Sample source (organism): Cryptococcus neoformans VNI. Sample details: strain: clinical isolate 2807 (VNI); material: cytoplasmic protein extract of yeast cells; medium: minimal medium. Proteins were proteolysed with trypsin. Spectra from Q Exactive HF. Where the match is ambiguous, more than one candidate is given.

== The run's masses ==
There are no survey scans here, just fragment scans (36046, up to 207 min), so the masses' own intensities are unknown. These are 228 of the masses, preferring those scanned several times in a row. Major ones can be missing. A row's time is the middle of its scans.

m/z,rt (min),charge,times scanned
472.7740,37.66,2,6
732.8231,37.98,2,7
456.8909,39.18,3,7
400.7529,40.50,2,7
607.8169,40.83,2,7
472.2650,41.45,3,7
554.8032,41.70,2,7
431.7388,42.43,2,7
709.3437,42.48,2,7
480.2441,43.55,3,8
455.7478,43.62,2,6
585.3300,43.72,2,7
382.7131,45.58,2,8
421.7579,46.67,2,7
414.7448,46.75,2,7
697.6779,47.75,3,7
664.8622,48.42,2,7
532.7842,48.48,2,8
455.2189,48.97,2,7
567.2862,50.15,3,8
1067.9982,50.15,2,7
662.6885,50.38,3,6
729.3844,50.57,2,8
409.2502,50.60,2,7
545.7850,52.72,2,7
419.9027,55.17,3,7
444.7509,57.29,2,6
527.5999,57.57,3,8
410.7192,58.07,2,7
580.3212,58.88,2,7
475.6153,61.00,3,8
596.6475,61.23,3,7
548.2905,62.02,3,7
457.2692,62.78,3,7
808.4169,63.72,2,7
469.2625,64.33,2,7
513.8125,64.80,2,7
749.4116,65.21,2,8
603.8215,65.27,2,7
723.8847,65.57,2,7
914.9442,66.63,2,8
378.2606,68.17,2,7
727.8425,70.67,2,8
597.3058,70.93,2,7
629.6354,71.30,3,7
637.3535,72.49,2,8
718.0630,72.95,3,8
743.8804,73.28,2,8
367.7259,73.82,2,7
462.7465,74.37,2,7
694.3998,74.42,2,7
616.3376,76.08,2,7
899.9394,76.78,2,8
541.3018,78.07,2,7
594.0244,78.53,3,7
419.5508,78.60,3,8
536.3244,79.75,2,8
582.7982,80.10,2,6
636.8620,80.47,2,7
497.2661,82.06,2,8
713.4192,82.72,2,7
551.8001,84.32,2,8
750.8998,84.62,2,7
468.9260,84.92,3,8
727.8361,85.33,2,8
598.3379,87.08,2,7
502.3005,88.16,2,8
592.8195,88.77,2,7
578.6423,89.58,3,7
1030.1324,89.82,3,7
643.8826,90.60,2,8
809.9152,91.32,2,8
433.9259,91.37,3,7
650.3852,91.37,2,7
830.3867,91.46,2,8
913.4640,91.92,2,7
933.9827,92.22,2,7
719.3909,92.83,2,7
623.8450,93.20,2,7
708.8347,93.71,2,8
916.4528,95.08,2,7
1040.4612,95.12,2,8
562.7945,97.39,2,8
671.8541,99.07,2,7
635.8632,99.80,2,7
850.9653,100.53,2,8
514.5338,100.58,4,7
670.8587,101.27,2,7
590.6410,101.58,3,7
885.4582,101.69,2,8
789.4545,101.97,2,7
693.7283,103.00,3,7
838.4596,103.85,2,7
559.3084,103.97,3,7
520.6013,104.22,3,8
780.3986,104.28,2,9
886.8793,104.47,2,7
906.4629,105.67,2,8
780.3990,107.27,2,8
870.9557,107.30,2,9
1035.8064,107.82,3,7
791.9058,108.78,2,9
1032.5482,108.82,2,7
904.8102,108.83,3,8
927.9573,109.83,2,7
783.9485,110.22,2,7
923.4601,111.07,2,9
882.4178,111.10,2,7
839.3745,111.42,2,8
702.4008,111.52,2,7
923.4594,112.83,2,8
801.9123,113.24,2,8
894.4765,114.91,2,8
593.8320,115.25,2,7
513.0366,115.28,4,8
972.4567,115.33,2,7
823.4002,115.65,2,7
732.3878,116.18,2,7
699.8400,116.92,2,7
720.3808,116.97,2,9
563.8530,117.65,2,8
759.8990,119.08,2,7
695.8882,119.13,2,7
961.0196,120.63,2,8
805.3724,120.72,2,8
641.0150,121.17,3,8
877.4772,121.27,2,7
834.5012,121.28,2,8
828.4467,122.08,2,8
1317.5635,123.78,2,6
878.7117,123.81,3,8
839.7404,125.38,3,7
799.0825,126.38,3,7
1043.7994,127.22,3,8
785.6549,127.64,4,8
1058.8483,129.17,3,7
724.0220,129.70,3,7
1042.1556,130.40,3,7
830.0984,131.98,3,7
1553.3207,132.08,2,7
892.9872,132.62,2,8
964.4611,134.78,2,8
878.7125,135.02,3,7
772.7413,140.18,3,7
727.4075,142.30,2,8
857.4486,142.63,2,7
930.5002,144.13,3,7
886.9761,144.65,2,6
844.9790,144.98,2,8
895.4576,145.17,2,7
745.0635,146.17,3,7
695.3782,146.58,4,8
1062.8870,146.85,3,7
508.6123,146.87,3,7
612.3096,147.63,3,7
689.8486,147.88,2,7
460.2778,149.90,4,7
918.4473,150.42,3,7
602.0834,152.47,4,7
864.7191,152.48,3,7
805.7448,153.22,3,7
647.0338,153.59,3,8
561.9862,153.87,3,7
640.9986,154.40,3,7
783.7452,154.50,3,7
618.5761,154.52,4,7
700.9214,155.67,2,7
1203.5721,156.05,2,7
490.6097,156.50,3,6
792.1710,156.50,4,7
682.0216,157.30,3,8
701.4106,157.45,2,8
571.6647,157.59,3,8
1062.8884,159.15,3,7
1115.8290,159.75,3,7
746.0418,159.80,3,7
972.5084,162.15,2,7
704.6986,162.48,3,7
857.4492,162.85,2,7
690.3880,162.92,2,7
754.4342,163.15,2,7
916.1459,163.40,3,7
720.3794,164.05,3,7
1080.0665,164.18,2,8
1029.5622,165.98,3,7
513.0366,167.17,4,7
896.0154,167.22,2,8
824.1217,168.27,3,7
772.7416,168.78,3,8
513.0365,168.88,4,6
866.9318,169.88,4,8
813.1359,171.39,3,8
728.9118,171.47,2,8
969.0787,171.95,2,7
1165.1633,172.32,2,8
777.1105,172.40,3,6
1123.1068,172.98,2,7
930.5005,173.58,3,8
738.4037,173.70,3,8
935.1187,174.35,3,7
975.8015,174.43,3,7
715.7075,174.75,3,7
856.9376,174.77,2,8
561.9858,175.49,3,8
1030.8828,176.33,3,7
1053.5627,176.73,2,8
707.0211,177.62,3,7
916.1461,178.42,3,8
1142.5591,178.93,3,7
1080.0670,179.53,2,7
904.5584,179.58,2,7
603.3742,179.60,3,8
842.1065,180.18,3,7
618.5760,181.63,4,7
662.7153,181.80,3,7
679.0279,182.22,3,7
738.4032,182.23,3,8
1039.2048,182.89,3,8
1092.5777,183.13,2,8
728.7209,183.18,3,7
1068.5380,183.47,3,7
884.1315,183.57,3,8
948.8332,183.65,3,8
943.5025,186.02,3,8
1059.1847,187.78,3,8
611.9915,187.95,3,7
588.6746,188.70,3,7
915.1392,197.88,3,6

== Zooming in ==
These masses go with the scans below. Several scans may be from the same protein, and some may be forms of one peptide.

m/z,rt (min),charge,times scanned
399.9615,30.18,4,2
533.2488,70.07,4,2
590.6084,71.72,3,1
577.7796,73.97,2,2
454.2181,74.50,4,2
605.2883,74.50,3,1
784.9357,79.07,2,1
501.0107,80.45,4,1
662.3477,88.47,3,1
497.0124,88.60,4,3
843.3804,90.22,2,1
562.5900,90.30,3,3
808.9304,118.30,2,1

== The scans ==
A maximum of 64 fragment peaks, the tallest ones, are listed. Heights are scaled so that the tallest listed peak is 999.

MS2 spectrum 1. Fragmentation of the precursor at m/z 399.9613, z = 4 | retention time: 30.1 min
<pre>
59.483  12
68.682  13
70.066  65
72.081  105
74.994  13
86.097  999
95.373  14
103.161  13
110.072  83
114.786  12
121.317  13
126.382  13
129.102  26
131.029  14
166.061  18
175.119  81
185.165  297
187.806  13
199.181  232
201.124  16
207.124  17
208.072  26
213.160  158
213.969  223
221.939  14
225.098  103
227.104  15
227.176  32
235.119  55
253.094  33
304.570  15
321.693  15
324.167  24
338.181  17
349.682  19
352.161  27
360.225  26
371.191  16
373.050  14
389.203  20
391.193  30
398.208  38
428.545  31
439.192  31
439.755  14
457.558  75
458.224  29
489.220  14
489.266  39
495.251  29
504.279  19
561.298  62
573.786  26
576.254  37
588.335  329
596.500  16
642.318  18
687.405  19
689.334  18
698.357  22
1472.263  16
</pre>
Peptide matches: {"LISHVDHPHGLTDR": "99%"}
From: Phosphoketolase (CNAG_06923, J9VR37)
Annotated peaks:
175.119: y1
391.193: y3
504.279: y4
561.298: y5
698.357: y6
349.682: y6^2
398.208: y7^2
573.786: y10^2
642.318: y11^2
428.545: y11^3
457.558: y12^3
495.251: y13^3
227.176: b2
389.203: y7-18^2
458.224: y8-17^2
199.181: a2
201.124: internal-IS
207.124: internal-HP-28
225.098: internal-SH
235.119: internal-HP
253.094: internal-DH
324.167: internal-SHV
338.181: internal-ISH
352.161: internal-HVD
439.192: internal-SHVD
489.220: internal-HVDH
70.066: imm P
72.081: imm V
86.097: imm L/I
110.072: imm H
Probable second peptide in the scan: LVVEAAAK, 2+, precursor 400.75. Ions: b2 213.160, y4 360.225, y5 489.266, y6 588.335, y7 687.405

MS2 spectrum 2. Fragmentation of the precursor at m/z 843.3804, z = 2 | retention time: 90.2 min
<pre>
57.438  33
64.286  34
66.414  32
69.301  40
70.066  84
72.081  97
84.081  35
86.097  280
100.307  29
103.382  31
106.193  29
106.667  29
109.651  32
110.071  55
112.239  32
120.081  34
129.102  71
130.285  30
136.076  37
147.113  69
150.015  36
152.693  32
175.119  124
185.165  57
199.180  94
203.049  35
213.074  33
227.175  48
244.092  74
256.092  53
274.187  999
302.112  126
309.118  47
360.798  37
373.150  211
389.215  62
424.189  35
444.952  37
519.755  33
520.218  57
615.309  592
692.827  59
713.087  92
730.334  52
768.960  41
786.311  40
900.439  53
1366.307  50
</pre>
Peptide matches: {"DWAFEHGIDPEDVR": "99%"}
From: Phosphoketolase (CNAG_06923, J9VR37)
Annotated peaks:
175.119: y1
274.187: y2
389.215: y3
615.309: y5
730.334: y6
900.439: y8
692.827: y12^2
302.112: b2
373.150: b3
520.218: b4
70.066: imm P
72.081: imm V
86.097: imm L/I
110.071: imm H
120.081: imm F

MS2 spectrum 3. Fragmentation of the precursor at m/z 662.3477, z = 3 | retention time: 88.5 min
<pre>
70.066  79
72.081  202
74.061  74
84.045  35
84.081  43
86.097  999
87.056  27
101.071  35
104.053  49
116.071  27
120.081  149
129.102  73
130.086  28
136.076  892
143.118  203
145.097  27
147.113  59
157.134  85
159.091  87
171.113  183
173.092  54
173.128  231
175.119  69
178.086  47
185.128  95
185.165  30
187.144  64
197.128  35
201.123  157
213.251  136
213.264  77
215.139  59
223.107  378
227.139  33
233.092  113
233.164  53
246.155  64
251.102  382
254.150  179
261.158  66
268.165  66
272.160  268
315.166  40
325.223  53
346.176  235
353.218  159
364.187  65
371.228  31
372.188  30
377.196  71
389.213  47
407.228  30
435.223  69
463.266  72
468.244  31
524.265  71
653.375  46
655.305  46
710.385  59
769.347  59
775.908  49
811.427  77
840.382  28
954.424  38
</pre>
Peptide matches: {"YSLAMDAIDRLPHLQNK": "90%"}
From: Phosphoketolase (CNAG_06923, J9VR37)
Annotated peaks:
147.113: y1
74.061: y1^2
261.158: y2
389.213: y3
710.385: y12^2
775.908: y13^2
811.427: y14^2
251.102: b2
364.187: b3
435.223: b4
129.102: y1-18
130.086: y1-17
372.188: y3-17
233.092: b2-18
346.176: b3-18
223.107: a2
407.228: a4
157.134: internal-LA-28
173.128: internal-SL-28
185.128: internal-LA
201.123: internal-SL
254.150: internal-SLA-18
272.160: internal-SLA
70.066: imm P
84.045: imm Q-17
84.081: imm K-17
86.097: imm L/I
87.056: imm N
101.071: imm Q
104.053: imm M
136.076: imm Y

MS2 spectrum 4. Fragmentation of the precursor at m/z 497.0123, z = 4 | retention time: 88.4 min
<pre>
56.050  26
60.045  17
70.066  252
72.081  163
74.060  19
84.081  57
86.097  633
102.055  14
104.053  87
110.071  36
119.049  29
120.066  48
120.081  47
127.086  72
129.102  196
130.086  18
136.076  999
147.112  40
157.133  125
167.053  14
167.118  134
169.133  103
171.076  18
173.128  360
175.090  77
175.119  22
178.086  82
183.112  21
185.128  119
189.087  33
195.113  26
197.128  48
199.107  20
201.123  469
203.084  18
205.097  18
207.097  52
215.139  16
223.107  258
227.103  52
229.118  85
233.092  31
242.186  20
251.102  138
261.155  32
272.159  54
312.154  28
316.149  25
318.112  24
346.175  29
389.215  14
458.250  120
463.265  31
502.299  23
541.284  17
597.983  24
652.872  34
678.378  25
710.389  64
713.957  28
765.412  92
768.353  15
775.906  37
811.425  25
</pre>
Same neutral mass as scan 3, at another charge and at about the same time. Recurring here: scan 3's b2, y1, y1^2, y2, y3, y12^2, y13^2 and y14^2.
Peptide matches: {"YSLAMDAIDRLPHLQNK": "99%"}
From: Phosphoketolase (CNAG_06923, J9VR37)
Annotated peaks:
147.112: y1
74.060: y1^2
261.155: y2
389.215: y3
195.113: y3^2
502.299: y4
652.872: y11^2
710.389: y12^2
775.906: y13^2
811.425: y14^2
541.284: y14^3
251.102: b2
129.102: y1-18
130.086: y1-17
233.092: b2-18
346.175: b3-18
223.107: a2
157.133: internal-LA-28
173.128: internal-SL-28
175.090: internal-AM-28
183.112: internal-SL-18
185.128: internal-LA
201.123: internal-SL
203.084: internal-AM
229.118: internal-ID
272.159: internal-SLA
318.112: internal-AMD
60.045: imm S
70.066: imm P
84.081: imm K-17
86.097: imm L/I
104.053: imm M
110.071: imm H
136.076: imm Y

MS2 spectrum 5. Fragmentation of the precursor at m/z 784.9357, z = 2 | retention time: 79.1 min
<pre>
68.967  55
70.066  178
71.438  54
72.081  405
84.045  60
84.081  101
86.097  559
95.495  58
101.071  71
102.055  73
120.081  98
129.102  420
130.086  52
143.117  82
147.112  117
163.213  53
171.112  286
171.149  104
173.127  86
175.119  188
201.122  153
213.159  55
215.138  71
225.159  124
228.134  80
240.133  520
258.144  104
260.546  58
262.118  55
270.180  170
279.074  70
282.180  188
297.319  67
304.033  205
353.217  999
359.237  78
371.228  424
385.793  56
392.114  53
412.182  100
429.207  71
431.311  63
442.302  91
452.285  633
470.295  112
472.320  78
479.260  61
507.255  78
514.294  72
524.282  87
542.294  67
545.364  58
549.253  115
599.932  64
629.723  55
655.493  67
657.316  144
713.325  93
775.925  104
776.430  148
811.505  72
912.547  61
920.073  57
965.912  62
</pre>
Peptide matches: {"EKGNIDTPLELAIR": "99%"}
From: Phosphoketolase (CNAG_06923, J9VR37)
Annotated peaks:
175.119: y1
359.237: y3
472.320: y4
811.505: y7
912.547: y8
514.294: y9^2
258.144: b2
429.207: b4
542.294: b5
657.316: b6
240.133: b2-18
412.182: b4-17
524.282: b5-18
102.055: a1
775.925: prec-18^2
776.430: prec-17^2
70.066: imm P
84.045: imm E-18
84.081: imm K-17
86.097: imm L/I

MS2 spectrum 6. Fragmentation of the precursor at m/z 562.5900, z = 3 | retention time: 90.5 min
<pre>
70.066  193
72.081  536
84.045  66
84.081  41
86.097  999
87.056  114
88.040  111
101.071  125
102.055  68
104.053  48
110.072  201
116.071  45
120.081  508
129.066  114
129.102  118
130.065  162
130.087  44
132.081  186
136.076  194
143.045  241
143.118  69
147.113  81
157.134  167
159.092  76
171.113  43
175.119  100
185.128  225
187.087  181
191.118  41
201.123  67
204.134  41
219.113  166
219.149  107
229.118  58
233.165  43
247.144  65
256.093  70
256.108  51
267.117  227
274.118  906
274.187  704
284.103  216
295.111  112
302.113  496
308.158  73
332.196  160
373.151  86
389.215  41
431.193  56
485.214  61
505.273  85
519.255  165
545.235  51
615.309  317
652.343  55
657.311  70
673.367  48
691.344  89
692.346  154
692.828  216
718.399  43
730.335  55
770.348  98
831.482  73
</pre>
The same neutral mass as scan 2, in a different charge state and at about the same time. Recurring here: that scan's b2, b3, y1, y2, y3, y5, y6 and y12^2.
Peptide matches: {"DWAFEHGIDPEDVR": "99%"}
From: Phosphoketolase (CNAG_06923, J9VR37)
Annotated peaks:
175.119: y1
274.187: y2
389.215: y3
615.309: y5
308.158: y5^2
730.335: y6
519.255: y9^2
657.311: y11^2
692.828: y12^2
302.113: b2
373.151: b3
284.103: b2-18
88.040: a1
274.118: a2
143.118: internal-GI-28
171.113: internal-GI
191.118: internal-AF-28
201.123: internal-ID-28
219.113: internal-AF
229.118: internal-ID
485.214: internal-AFEH
70.066: imm P
72.081: imm V
84.045: imm E-18
86.097: imm L/I
102.055: imm E
110.072: imm H
120.081: imm F
159.092: imm W

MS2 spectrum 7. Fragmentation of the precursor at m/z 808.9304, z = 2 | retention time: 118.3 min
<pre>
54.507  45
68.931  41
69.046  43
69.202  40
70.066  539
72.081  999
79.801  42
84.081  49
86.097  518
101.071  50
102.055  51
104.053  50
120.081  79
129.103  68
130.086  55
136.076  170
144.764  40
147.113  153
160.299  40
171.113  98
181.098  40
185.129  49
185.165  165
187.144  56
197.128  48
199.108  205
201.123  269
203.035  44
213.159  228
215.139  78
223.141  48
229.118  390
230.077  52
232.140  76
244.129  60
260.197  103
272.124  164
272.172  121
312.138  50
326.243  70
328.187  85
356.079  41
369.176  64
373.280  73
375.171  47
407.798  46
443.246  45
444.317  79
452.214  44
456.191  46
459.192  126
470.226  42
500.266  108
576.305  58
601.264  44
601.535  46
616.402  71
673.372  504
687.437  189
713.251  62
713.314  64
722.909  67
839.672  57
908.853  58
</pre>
Peptide matches: {"GDVPTMESLAATALLK": "99%"}
From: Phosphoketolase (CNAG_06923, J9VR37)
Annotated peaks:
147.113: y1
260.197: y2
373.280: y3
444.317: y4
616.402: y6
687.437: y7
673.372: y13^2
722.909: y14^2
272.124: b3
369.176: b4
470.226: b5
601.264: b6
129.103: y1-18
130.086: y1-17
452.214: b5-18
244.129: a3
171.113: internal-PT-28
181.098: internal-PT-18
185.129: internal-LA
197.128: internal-VP
199.108: internal-PT
201.123: internal-SL
459.192: internal-PTME
70.066: imm P
72.081: imm V
84.081: imm K-17
86.097: imm L/I
102.055: imm E
104.053: imm M

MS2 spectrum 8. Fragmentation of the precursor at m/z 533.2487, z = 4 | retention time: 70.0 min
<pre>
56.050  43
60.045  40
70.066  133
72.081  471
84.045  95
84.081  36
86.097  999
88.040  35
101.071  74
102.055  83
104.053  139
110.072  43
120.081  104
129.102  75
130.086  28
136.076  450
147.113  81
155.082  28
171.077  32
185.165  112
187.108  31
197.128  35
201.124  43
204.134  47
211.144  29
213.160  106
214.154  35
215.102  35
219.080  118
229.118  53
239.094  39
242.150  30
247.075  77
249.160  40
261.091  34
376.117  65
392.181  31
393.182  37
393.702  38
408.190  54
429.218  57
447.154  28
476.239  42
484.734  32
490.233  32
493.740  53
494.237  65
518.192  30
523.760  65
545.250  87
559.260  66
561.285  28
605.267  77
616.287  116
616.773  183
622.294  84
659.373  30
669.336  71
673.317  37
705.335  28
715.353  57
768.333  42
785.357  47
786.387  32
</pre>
Peptide matches: {"QDHLQYLDMEAAVAHC[+57.0215]TK": "99%"}
From: Phosphoketolase (CNAG_06923, J9VR37)
Annotated peaks:
147.113: y1
408.190: y3
545.250: y4
616.287: y5
715.353: y6
786.387: y7
393.702: y7^2
429.218: y8^2
493.740: y9^2
559.260: y10^2
616.773: y11^2
673.317: y12^2
494.237: b4
622.294: b5
785.357: b6
393.182: b6^2
129.102: y1-18
130.086: y1-17
484.734: y9-18^2
605.267: b5-17
768.333: b6-17
101.071: a1
201.124: internal-LD-28
214.154: internal-LQ-28
219.080: internal-DM-28
229.118: internal-LD
242.150: internal-LQ
247.075: internal-DM
261.091: internal-ME
376.117: internal-DME
392.181: internal-YLD
447.154: internal-DMEA
72.081: imm V
84.045: imm E-18
84.081: imm K-17
86.097: imm L/I
88.040: imm D
102.055: imm E
104.053: imm M
110.072: imm H
136.076: imm Y

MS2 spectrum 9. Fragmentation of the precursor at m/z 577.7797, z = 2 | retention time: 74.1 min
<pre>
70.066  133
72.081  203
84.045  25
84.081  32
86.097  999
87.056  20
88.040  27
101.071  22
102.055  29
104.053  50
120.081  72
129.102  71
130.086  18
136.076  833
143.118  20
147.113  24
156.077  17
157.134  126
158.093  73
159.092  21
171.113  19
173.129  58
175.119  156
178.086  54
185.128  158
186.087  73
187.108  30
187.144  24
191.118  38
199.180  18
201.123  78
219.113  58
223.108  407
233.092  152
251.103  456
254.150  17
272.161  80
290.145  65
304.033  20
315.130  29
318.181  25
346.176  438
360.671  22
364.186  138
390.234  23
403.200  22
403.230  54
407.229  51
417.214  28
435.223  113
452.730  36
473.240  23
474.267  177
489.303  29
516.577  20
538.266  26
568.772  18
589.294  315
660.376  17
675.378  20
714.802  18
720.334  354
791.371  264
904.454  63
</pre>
Against scan 3, this peptide measures about 830.48 Da lighter. The peaks in common include that scan's b2, b3 and b4. Moved by the same mass, divided by the ion's charge: that scan's y13^2 to 360.671 (y6^2 here).
Peptide matches: {"YSLAMDAIDR": "99%"}
From: Phosphoketolase (CNAG_06923, J9VR37)
Annotated peaks:
175.119: y1
290.145: y2
403.230: y3
474.267: y4
589.294: y5
720.334: y6
360.671: y6^2
791.371: y7
904.454: y8
452.730: y8^2
251.103: b2
364.186: b3
435.223: b4
158.093: y1-17
233.092: b2-18
346.176: b3-18
417.214: b4-18
223.108: a2
407.229: a4
568.772: prec-18^2
157.134: internal-LA-28
173.129: internal-SL-28
185.128: internal-LA
201.123: internal-SL
254.150: internal-SLA-18
272.161: internal-SLA
403.200: internal-SLAM
86.097: imm L/I
88.040: imm D
104.053: imm M
136.076: imm Y

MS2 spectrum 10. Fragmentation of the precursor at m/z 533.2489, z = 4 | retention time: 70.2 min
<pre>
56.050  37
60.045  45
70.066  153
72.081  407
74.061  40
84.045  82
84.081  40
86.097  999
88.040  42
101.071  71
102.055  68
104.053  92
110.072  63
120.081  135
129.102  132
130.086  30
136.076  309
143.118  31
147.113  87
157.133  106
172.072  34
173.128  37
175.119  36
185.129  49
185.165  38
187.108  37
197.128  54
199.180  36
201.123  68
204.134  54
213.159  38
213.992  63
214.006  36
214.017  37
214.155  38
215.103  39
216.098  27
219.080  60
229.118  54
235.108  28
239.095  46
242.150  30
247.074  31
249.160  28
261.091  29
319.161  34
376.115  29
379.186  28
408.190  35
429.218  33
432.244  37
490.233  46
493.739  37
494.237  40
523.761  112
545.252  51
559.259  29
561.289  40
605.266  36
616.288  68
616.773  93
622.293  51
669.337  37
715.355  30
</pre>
Same precursor as scan 8 and at about the same time. Recurring here: scan 8's y3, y4, y5, y6, y8^2, y9^2, y10^2 and y11^2.
Peptide matches: {"QDHLQYLDMEAAVAHC[+57.0215]TK": "99%"}
From: Phosphoketolase (CNAG_06923, J9VR37)
Annotated peaks:
147.113: y1
74.061: y1^2
408.190: y3
545.252: y4
616.288: y5
715.355: y6
429.218: y8^2
493.739: y9^2
559.259: y10^2
616.773: y11^2
494.237: b4
622.293: b5
129.102: y1-18
130.086: y1-17
605.266: b5-17
101.071: a1
216.098: a2
201.123: internal-LD-28
214.155: internal-LQ-28
219.080: internal-DM-28
229.118: internal-LD
242.150: internal-LQ
247.074: internal-DM
261.091: internal-ME
376.115: internal-DME
72.081: imm V
84.045: imm E-18
84.081: imm K-17
86.097: imm L/I
88.040: imm D
102.055: imm E
104.053: imm M
110.072: imm H
136.076: imm Y

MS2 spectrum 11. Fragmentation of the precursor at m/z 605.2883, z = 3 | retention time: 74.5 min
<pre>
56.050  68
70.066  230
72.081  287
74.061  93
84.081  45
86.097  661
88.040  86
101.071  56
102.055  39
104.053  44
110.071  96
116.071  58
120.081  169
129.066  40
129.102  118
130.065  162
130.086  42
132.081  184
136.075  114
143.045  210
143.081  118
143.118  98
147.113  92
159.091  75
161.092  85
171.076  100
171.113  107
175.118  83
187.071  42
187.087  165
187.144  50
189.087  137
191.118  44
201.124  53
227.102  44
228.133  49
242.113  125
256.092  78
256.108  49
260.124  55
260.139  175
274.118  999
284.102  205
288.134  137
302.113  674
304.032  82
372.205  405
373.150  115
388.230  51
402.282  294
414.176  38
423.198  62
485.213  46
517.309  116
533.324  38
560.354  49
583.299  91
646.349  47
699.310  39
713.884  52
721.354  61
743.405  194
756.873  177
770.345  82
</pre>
Relative to scan 6, this peptide measures about 128.09 Da heavier. Shared peaks include scan 6's b2 and b3. Shifted by that mass, divided by the ion's charge: scan 6's y2 to 402.282 (y3 here), y3 to 517.309 (y4 here), y5 to 743.405 (y6 here), y5^2 to 372.205 (y6^2 here), y9^2 to 583.299 (y10^2 here).
Peptide matches: {"DWAFEHGIDPEDVRK": "99%"}
From: Phosphoketolase (CNAG_06923, J9VR37)
Annotated peaks:
147.113: y1
74.061: y1^2
402.282: y3
517.309: y4
646.349: y5
743.405: y6
372.205: y6^2
583.299: y10^2
721.354: y12^2
756.873: y13^2
302.113: b2
373.150: b3
129.102: y1-18
130.086: y1-17
284.102: b2-18
88.040: a1
274.118: a2
143.118: internal-GI-28
171.113: internal-GI
227.102: internal-PE
414.176: internal-FEH
423.198: internal-HGID
485.213: internal-AFEH
70.066: imm P
72.081: imm V
84.081: imm K-17
86.097: imm L/I
102.055: imm E
110.071: imm H
120.081: imm F
159.091: imm W

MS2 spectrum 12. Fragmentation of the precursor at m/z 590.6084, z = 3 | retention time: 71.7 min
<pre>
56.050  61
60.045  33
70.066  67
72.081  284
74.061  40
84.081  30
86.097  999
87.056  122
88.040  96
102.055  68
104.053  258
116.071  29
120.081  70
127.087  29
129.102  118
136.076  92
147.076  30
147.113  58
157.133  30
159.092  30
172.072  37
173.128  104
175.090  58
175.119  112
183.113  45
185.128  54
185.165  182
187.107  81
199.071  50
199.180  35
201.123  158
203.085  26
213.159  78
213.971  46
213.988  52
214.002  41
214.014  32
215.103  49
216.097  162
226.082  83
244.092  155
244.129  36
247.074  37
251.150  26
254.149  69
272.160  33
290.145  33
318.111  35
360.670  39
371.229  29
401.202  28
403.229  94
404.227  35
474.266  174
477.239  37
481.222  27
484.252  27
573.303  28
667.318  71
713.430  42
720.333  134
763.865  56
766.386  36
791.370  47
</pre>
Compared with scan 9, this peptide measures about 615.26 Da heavier. The peaks in common include that scan's y1, y2, y3, y4, y6, y6^2 and y7.
Peptide matches: {"NETDRYSLAMDAIDR": "99%"}
From: Phosphoketolase (CNAG_06923, J9VR37)
Annotated peaks:
175.119: y1
290.145: y2
403.229: y3
474.266: y4
720.333: y6
360.670: y6^2
791.370: y7
763.865: y13^2
244.092: b2
226.082: b2-18
481.222: b8-18^2
87.056: a1
216.097: a2
157.133: internal-LA-28
173.128: internal-SL-28
175.090: internal-AM-28
183.113: internal-SL-18
185.128: internal-LA
201.123: internal-SL
203.085: internal-AM
247.074: internal-MD
254.149: internal-SLA-18
272.160: internal-SLA
318.111: internal-AMD
60.045: imm S
74.061: imm T
86.097: imm L/I
88.040: imm D
102.055: imm E
104.053: imm M
136.076: imm Y

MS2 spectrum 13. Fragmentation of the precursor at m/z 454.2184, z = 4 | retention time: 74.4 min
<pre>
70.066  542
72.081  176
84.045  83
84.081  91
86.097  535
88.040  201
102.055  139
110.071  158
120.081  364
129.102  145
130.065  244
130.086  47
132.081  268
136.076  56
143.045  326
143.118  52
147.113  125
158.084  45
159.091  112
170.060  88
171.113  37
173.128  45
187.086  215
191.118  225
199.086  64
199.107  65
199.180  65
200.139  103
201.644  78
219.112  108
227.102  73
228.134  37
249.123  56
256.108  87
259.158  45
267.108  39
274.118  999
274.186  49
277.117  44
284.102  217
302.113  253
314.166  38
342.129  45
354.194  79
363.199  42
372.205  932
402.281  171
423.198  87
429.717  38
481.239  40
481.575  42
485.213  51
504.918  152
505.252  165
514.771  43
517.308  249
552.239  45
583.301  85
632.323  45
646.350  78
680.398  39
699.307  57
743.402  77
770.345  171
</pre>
The same neutral mass as scan 11, in a different charge state and at about the same time. The peaks in common include scan 11's b2, y1, y3, y4, y5, y6, y6^2 and y10^2.
Peptide matches: {"DWAFEHGIDPEDVRK": "99%"}
From: Phosphoketolase (CNAG_06923, J9VR37)
Annotated peaks:
147.113: y1
402.281: y3
201.644: y3^2
517.308: y4
259.158: y4^2
646.350: y5
743.402: y6
372.205: y6^2
429.717: y7^2
514.771: y9^2
583.301: y10^2
481.239: y12^3
504.918: y13^3
302.113: b2
129.102: y1-18
130.086: y1-17
363.199: y6-18^2
284.102: b2-18
88.040: a1
274.118: a2
143.118: internal-GI-28
171.113: internal-GI
191.118: internal-AF-28
199.107: internal-PE-28
219.112: internal-AF
227.102: internal-PE
249.123: internal-FE-28
267.108: internal-EH
277.117: internal-FE
342.129: internal-DPE
423.198: internal-HGID
485.213: internal-AFEH
70.066: imm P
72.081: imm V
84.045: imm E-18
84.081: imm K-17
86.097: imm L/I
102.055: imm E
110.071: imm H
120.081: imm F
159.091: imm W
481.575: y12^3 M+1
505.252: y13^3 M+1

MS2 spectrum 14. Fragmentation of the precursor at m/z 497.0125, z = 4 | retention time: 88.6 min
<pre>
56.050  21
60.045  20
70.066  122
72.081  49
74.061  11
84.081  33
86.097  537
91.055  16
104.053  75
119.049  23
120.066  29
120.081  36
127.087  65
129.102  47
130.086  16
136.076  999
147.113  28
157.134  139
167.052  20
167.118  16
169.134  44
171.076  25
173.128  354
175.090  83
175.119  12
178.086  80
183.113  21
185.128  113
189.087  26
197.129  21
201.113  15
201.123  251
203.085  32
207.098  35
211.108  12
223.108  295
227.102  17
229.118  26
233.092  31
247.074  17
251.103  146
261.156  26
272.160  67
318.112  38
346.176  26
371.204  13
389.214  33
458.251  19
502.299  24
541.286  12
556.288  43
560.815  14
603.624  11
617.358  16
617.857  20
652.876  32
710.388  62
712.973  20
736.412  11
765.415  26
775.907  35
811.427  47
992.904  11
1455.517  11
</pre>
The same neutral mass as scan 3, at another charge and at about the same time. Shared peaks include that scan's b2, y1, y1^2, y2, y3, y12^2, y13^2 and y14^2.
Peptide matches: {"YSLAMDAIDRLPHLQNK": "99%"}
From: Phosphoketolase (CNAG_06923, J9VR37)
Annotated peaks:
147.113: y1
74.061: y1^2
261.156: y2
389.214: y3
502.299: y4
736.412: y6
560.815: y9^2
617.358: y10^2
652.876: y11^2
710.388: y12^2
775.907: y13^2
811.427: y14^2
541.286: y14^3
251.103: b2
129.102: y1-18
130.086: y1-17
371.204: y3-18
233.092: b2-18
346.176: b3-18
223.108: a2
157.134: internal-LA-28
173.128: internal-SL-28
175.090: internal-AM-28
183.113: internal-SL-18
185.128: internal-LA
201.123: internal-SL
203.085: internal-AM
229.118: internal-ID
247.074: internal-MD
272.160: internal-SLA
318.112: internal-AMD
60.045: imm S
70.066: imm P
84.081: imm K-17
86.097: imm L/I
104.053: imm M
136.076: imm Y
617.857: y10^2 M+1

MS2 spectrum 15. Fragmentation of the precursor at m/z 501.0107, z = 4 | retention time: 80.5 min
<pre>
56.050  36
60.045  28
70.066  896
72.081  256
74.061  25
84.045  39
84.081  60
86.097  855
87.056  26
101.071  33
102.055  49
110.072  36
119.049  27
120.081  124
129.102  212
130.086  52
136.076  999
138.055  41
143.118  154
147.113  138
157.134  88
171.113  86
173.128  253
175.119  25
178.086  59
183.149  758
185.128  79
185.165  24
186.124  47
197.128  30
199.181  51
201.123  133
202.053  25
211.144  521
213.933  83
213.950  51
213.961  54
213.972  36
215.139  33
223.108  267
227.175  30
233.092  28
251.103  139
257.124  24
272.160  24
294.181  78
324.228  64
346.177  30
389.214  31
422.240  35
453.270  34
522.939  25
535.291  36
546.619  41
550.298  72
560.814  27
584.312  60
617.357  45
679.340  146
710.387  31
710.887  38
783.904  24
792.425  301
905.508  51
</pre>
Compared with scan 3, the neutral mass is about 15.99 Da heavier. Shared peaks include that scan's b2, y1, y1^2, y3 and y12^2. Moved by the same mass, divided by the ion's charge: that scan's y13^2 to 783.904.
Peptide matches: {"YSLAM[+15.9949]DAIDRLPHLQNK": "99%"}
From: Phosphoketolase (CNAG_06923, J9VR37)
Annotated peaks:
147.113: y1
74.061: y1^2
389.214: y3
560.814: y9^2
617.357: y10^2
710.387: y12^2
783.904: y13^2
522.939: y13^3
546.619: y14^3
584.312: y15^3
251.103: b2
129.102: y1-18
130.086: y1-17
233.092: b2-18
346.177: b3-18
223.108: a2
157.134: internal-LA-28
173.128: internal-SL-28
183.149: internal-LP-28
185.128: internal-LA
201.123: internal-SL
211.144: internal-LP
272.160: internal-SLA
60.045: imm S
70.066: imm P
84.045: imm Q-17
84.081: imm K-17
86.097: imm L/I
87.056: imm N
101.071: imm Q
110.072: imm H
136.076: imm Y
710.887: y12^2 M+1

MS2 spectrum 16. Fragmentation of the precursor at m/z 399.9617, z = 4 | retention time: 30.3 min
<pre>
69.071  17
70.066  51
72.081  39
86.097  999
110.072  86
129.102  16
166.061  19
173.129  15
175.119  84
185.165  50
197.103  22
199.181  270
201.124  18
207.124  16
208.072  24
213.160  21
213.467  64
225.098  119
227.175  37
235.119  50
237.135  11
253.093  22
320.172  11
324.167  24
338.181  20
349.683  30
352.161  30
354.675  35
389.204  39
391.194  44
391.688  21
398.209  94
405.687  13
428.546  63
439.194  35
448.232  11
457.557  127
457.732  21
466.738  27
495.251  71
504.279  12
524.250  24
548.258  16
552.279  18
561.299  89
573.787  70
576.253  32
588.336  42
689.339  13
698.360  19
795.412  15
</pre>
The same precursor as scan 1 and at about the same time. Recurring here: scan 1's y5, y6, y6^2, y7^2, y10^2, y11^3, y12^3 and y13^3.
Peptide matches: {"LISHVDHPHGLTDR": "99%"}
From: Phosphoketolase (CNAG_06923, J9VR37)
Annotated peaks:
175.119: y1
391.194: y3
504.279: y4
561.299: y5
698.360: y6
349.683: y6^2
795.412: y7
398.209: y7^2
466.738: y8^2
524.250: y9^2
573.787: y10^2
428.546: y11^3
457.557: y12^3
495.251: y13^3
227.175: b2
389.204: y7-18^2
457.732: y8-18^2
199.181: a2
173.129: internal-IS-28
197.103: internal-SH-28
201.124: internal-IS
207.124: internal-HP-28
225.098: internal-SH
235.119: internal-HP
237.135: internal-HV
253.093: internal-DH
320.172: internal-ISH-18
324.167: internal-SHV
338.181: internal-ISH
352.161: internal-HVD
439.194: internal-SHVD
70.066: imm P
72.081: imm V
86.097: imm L/I
110.072: imm H

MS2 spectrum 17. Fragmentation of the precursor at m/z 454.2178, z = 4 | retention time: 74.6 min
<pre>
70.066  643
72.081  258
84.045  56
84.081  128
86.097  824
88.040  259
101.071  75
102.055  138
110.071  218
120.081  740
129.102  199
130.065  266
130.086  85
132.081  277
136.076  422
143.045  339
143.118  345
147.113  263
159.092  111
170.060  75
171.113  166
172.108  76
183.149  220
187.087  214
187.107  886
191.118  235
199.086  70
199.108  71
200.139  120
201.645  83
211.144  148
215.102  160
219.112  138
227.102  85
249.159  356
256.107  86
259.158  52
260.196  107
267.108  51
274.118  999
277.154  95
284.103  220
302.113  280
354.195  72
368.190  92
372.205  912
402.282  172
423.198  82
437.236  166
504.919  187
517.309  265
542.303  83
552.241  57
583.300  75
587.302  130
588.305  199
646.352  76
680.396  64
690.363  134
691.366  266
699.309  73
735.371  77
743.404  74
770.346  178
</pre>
The same neutral mass as scan 11, in a different charge state and at about the same time. The peaks in common include scan 11's b2, y1, y3, y4, y5, y6, y6^2 and y10^2.
Peptide matches: {"DWAFEHGIDPEDVRK": "99%"}
From: Phosphoketolase (CNAG_06923, J9VR37)
Annotated peaks:
147.113: y1
402.282: y3
201.645: y3^2
517.309: y4
259.158: y4^2
646.352: y5
743.404: y6
372.205: y6^2
583.300: y10^2
504.919: y13^3
302.113: b2
129.102: y1-18
130.086: y1-17
284.103: b2-18
88.040: a1
274.118: a2
143.118: internal-GI-28
171.113: internal-GI
187.107: internal-DV-28
191.118: internal-AF-28
199.108: internal-PE-28
215.102: internal-DV
219.112: internal-AF
227.102: internal-PE
267.108: internal-EH
423.198: internal-HGID
70.066: imm P
72.081: imm V
84.045: imm E-18
84.081: imm K-17
86.097: imm L/I
102.055: imm E
110.071: imm H
120.081: imm F
159.092: imm W

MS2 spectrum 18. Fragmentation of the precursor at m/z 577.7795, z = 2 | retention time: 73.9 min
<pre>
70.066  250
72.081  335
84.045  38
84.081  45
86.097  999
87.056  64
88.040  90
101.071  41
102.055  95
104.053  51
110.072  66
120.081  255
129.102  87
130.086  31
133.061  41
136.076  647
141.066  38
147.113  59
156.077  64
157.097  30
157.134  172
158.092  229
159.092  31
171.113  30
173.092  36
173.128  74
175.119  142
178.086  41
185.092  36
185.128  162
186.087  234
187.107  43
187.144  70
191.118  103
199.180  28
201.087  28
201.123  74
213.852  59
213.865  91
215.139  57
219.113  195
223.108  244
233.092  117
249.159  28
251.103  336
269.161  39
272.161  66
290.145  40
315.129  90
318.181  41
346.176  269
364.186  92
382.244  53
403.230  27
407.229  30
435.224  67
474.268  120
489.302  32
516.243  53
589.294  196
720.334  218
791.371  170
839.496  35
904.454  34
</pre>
The same precursor as scan 9 and at about the same time. Recurring here: that scan's y1, y2, y3, y4, y5, y6, y7 and y8.
Peptide matches: {"YSLAMDAIDR": "99%"}
From: Phosphoketolase (CNAG_06923, J9VR37)
Annotated peaks:
175.119: y1
290.145: y2
403.230: y3
474.268: y4
589.294: y5
720.334: y6
791.371: y7
904.454: y8
251.103: b2
364.186: b3
435.224: b4
158.092: y1-17
233.092: b2-18
346.176: b3-18
223.108: a2
407.229: a4
157.134: internal-LA-28
173.128: internal-SL-28
185.128: internal-LA
201.123: internal-SL
272.161: internal-SLA
86.097: imm L/I
88.040: imm D
104.053: imm M
136.076: imm Y

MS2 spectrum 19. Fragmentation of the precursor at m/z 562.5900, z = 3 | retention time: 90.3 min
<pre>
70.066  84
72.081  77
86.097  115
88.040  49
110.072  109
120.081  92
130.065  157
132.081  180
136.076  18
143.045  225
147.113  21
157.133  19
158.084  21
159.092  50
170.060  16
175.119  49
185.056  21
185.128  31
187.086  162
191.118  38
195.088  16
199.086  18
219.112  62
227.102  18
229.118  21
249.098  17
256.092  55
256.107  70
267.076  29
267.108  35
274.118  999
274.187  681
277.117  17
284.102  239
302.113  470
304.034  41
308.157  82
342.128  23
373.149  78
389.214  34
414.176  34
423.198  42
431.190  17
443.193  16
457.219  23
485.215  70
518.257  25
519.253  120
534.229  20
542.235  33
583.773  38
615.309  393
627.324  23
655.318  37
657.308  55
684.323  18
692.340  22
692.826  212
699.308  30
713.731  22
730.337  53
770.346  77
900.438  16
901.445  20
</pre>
Same precursor as scan 6 and at about the same time. The peaks in common include scan 6's y2, y3, y5, y5^2, y6, y9^2, y11^2 and y12^2.
Peptide matches: {"DWAFEHGIDPEDVR": "99%"}
From: Phosphoketolase (CNAG_06923, J9VR37)
Annotated peaks:
175.119: y1
274.187: y2
389.214: y3
518.257: y4
615.309: y5
308.157: y5^2
730.337: y6
900.438: y8
519.253: y9^2
583.773: y10^2
657.308: y11^2
692.826: y12^2
302.113: b2
373.149: b3
284.102: b2-18
88.040: a1
274.118: a2
191.118: internal-AF-28
195.088: internal-HG
219.112: internal-AF
227.102: internal-PE
229.118: internal-ID
249.098: internal-EH-18
267.108: internal-EH
277.117: internal-FE
342.128: internal-DPE
414.176: internal-FEH
423.198: internal-HGID
485.215: internal-AFEH
70.066: imm P
72.081: imm V
86.097: imm L/I
110.072: imm H
120.081: imm F
159.092: imm W

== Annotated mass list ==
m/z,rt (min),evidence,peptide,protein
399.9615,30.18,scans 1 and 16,LISHVDHPHGLTDR,Phosphoketolase (J9VR37)
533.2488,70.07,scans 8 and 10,QDHLQYLDMEAAVAHC[+57.0215]TK,Phosphoketolase (J9VR37)
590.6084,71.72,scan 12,NETDRYSLAMDAIDR,Phosphoketolase (J9VR37)
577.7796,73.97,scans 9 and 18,YSLAMDAIDR,Phosphoketolase (J9VR37)
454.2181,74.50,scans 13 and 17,DWAFEHGIDPEDVRK,Phosphoketolase (J9VR37)
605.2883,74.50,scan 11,DWAFEHGIDPEDVRK,Phosphoketolase (J9VR37)
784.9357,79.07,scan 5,EKGNIDTPLELAIR,Phosphoketolase (J9VR37)
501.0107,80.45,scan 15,YSLAM[+15.9949]DAIDRLPHLQNK,Phosphoketolase (J9VR37)
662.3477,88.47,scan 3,YSLAMDAIDRLPHLQNK,Phosphoketolase (J9VR37)
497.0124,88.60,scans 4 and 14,YSLAMDAIDRLPHLQNK,Phosphoketolase (J9VR37)
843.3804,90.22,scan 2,DWAFEHGIDPEDVR,Phosphoketolase (J9VR37)
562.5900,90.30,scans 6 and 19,DWAFEHGIDPEDVR,Phosphoketolase (J9VR37)
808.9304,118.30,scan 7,GDVPTMESLAATALLK,Phosphoketolase (J9VR37)

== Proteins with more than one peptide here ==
- Scans 1, 2, 3, 4, 5, 6, 7, 8, 9, 10, 11, 12, 13, 14, 15, 16, 17, 18 and 19: 9 peptides of Phosphoketolase (CNAG_06923, J9VR37). These scans cover residues 603-620, 645-660, 679-692, 735-770 and 787-801 of its 834 residues.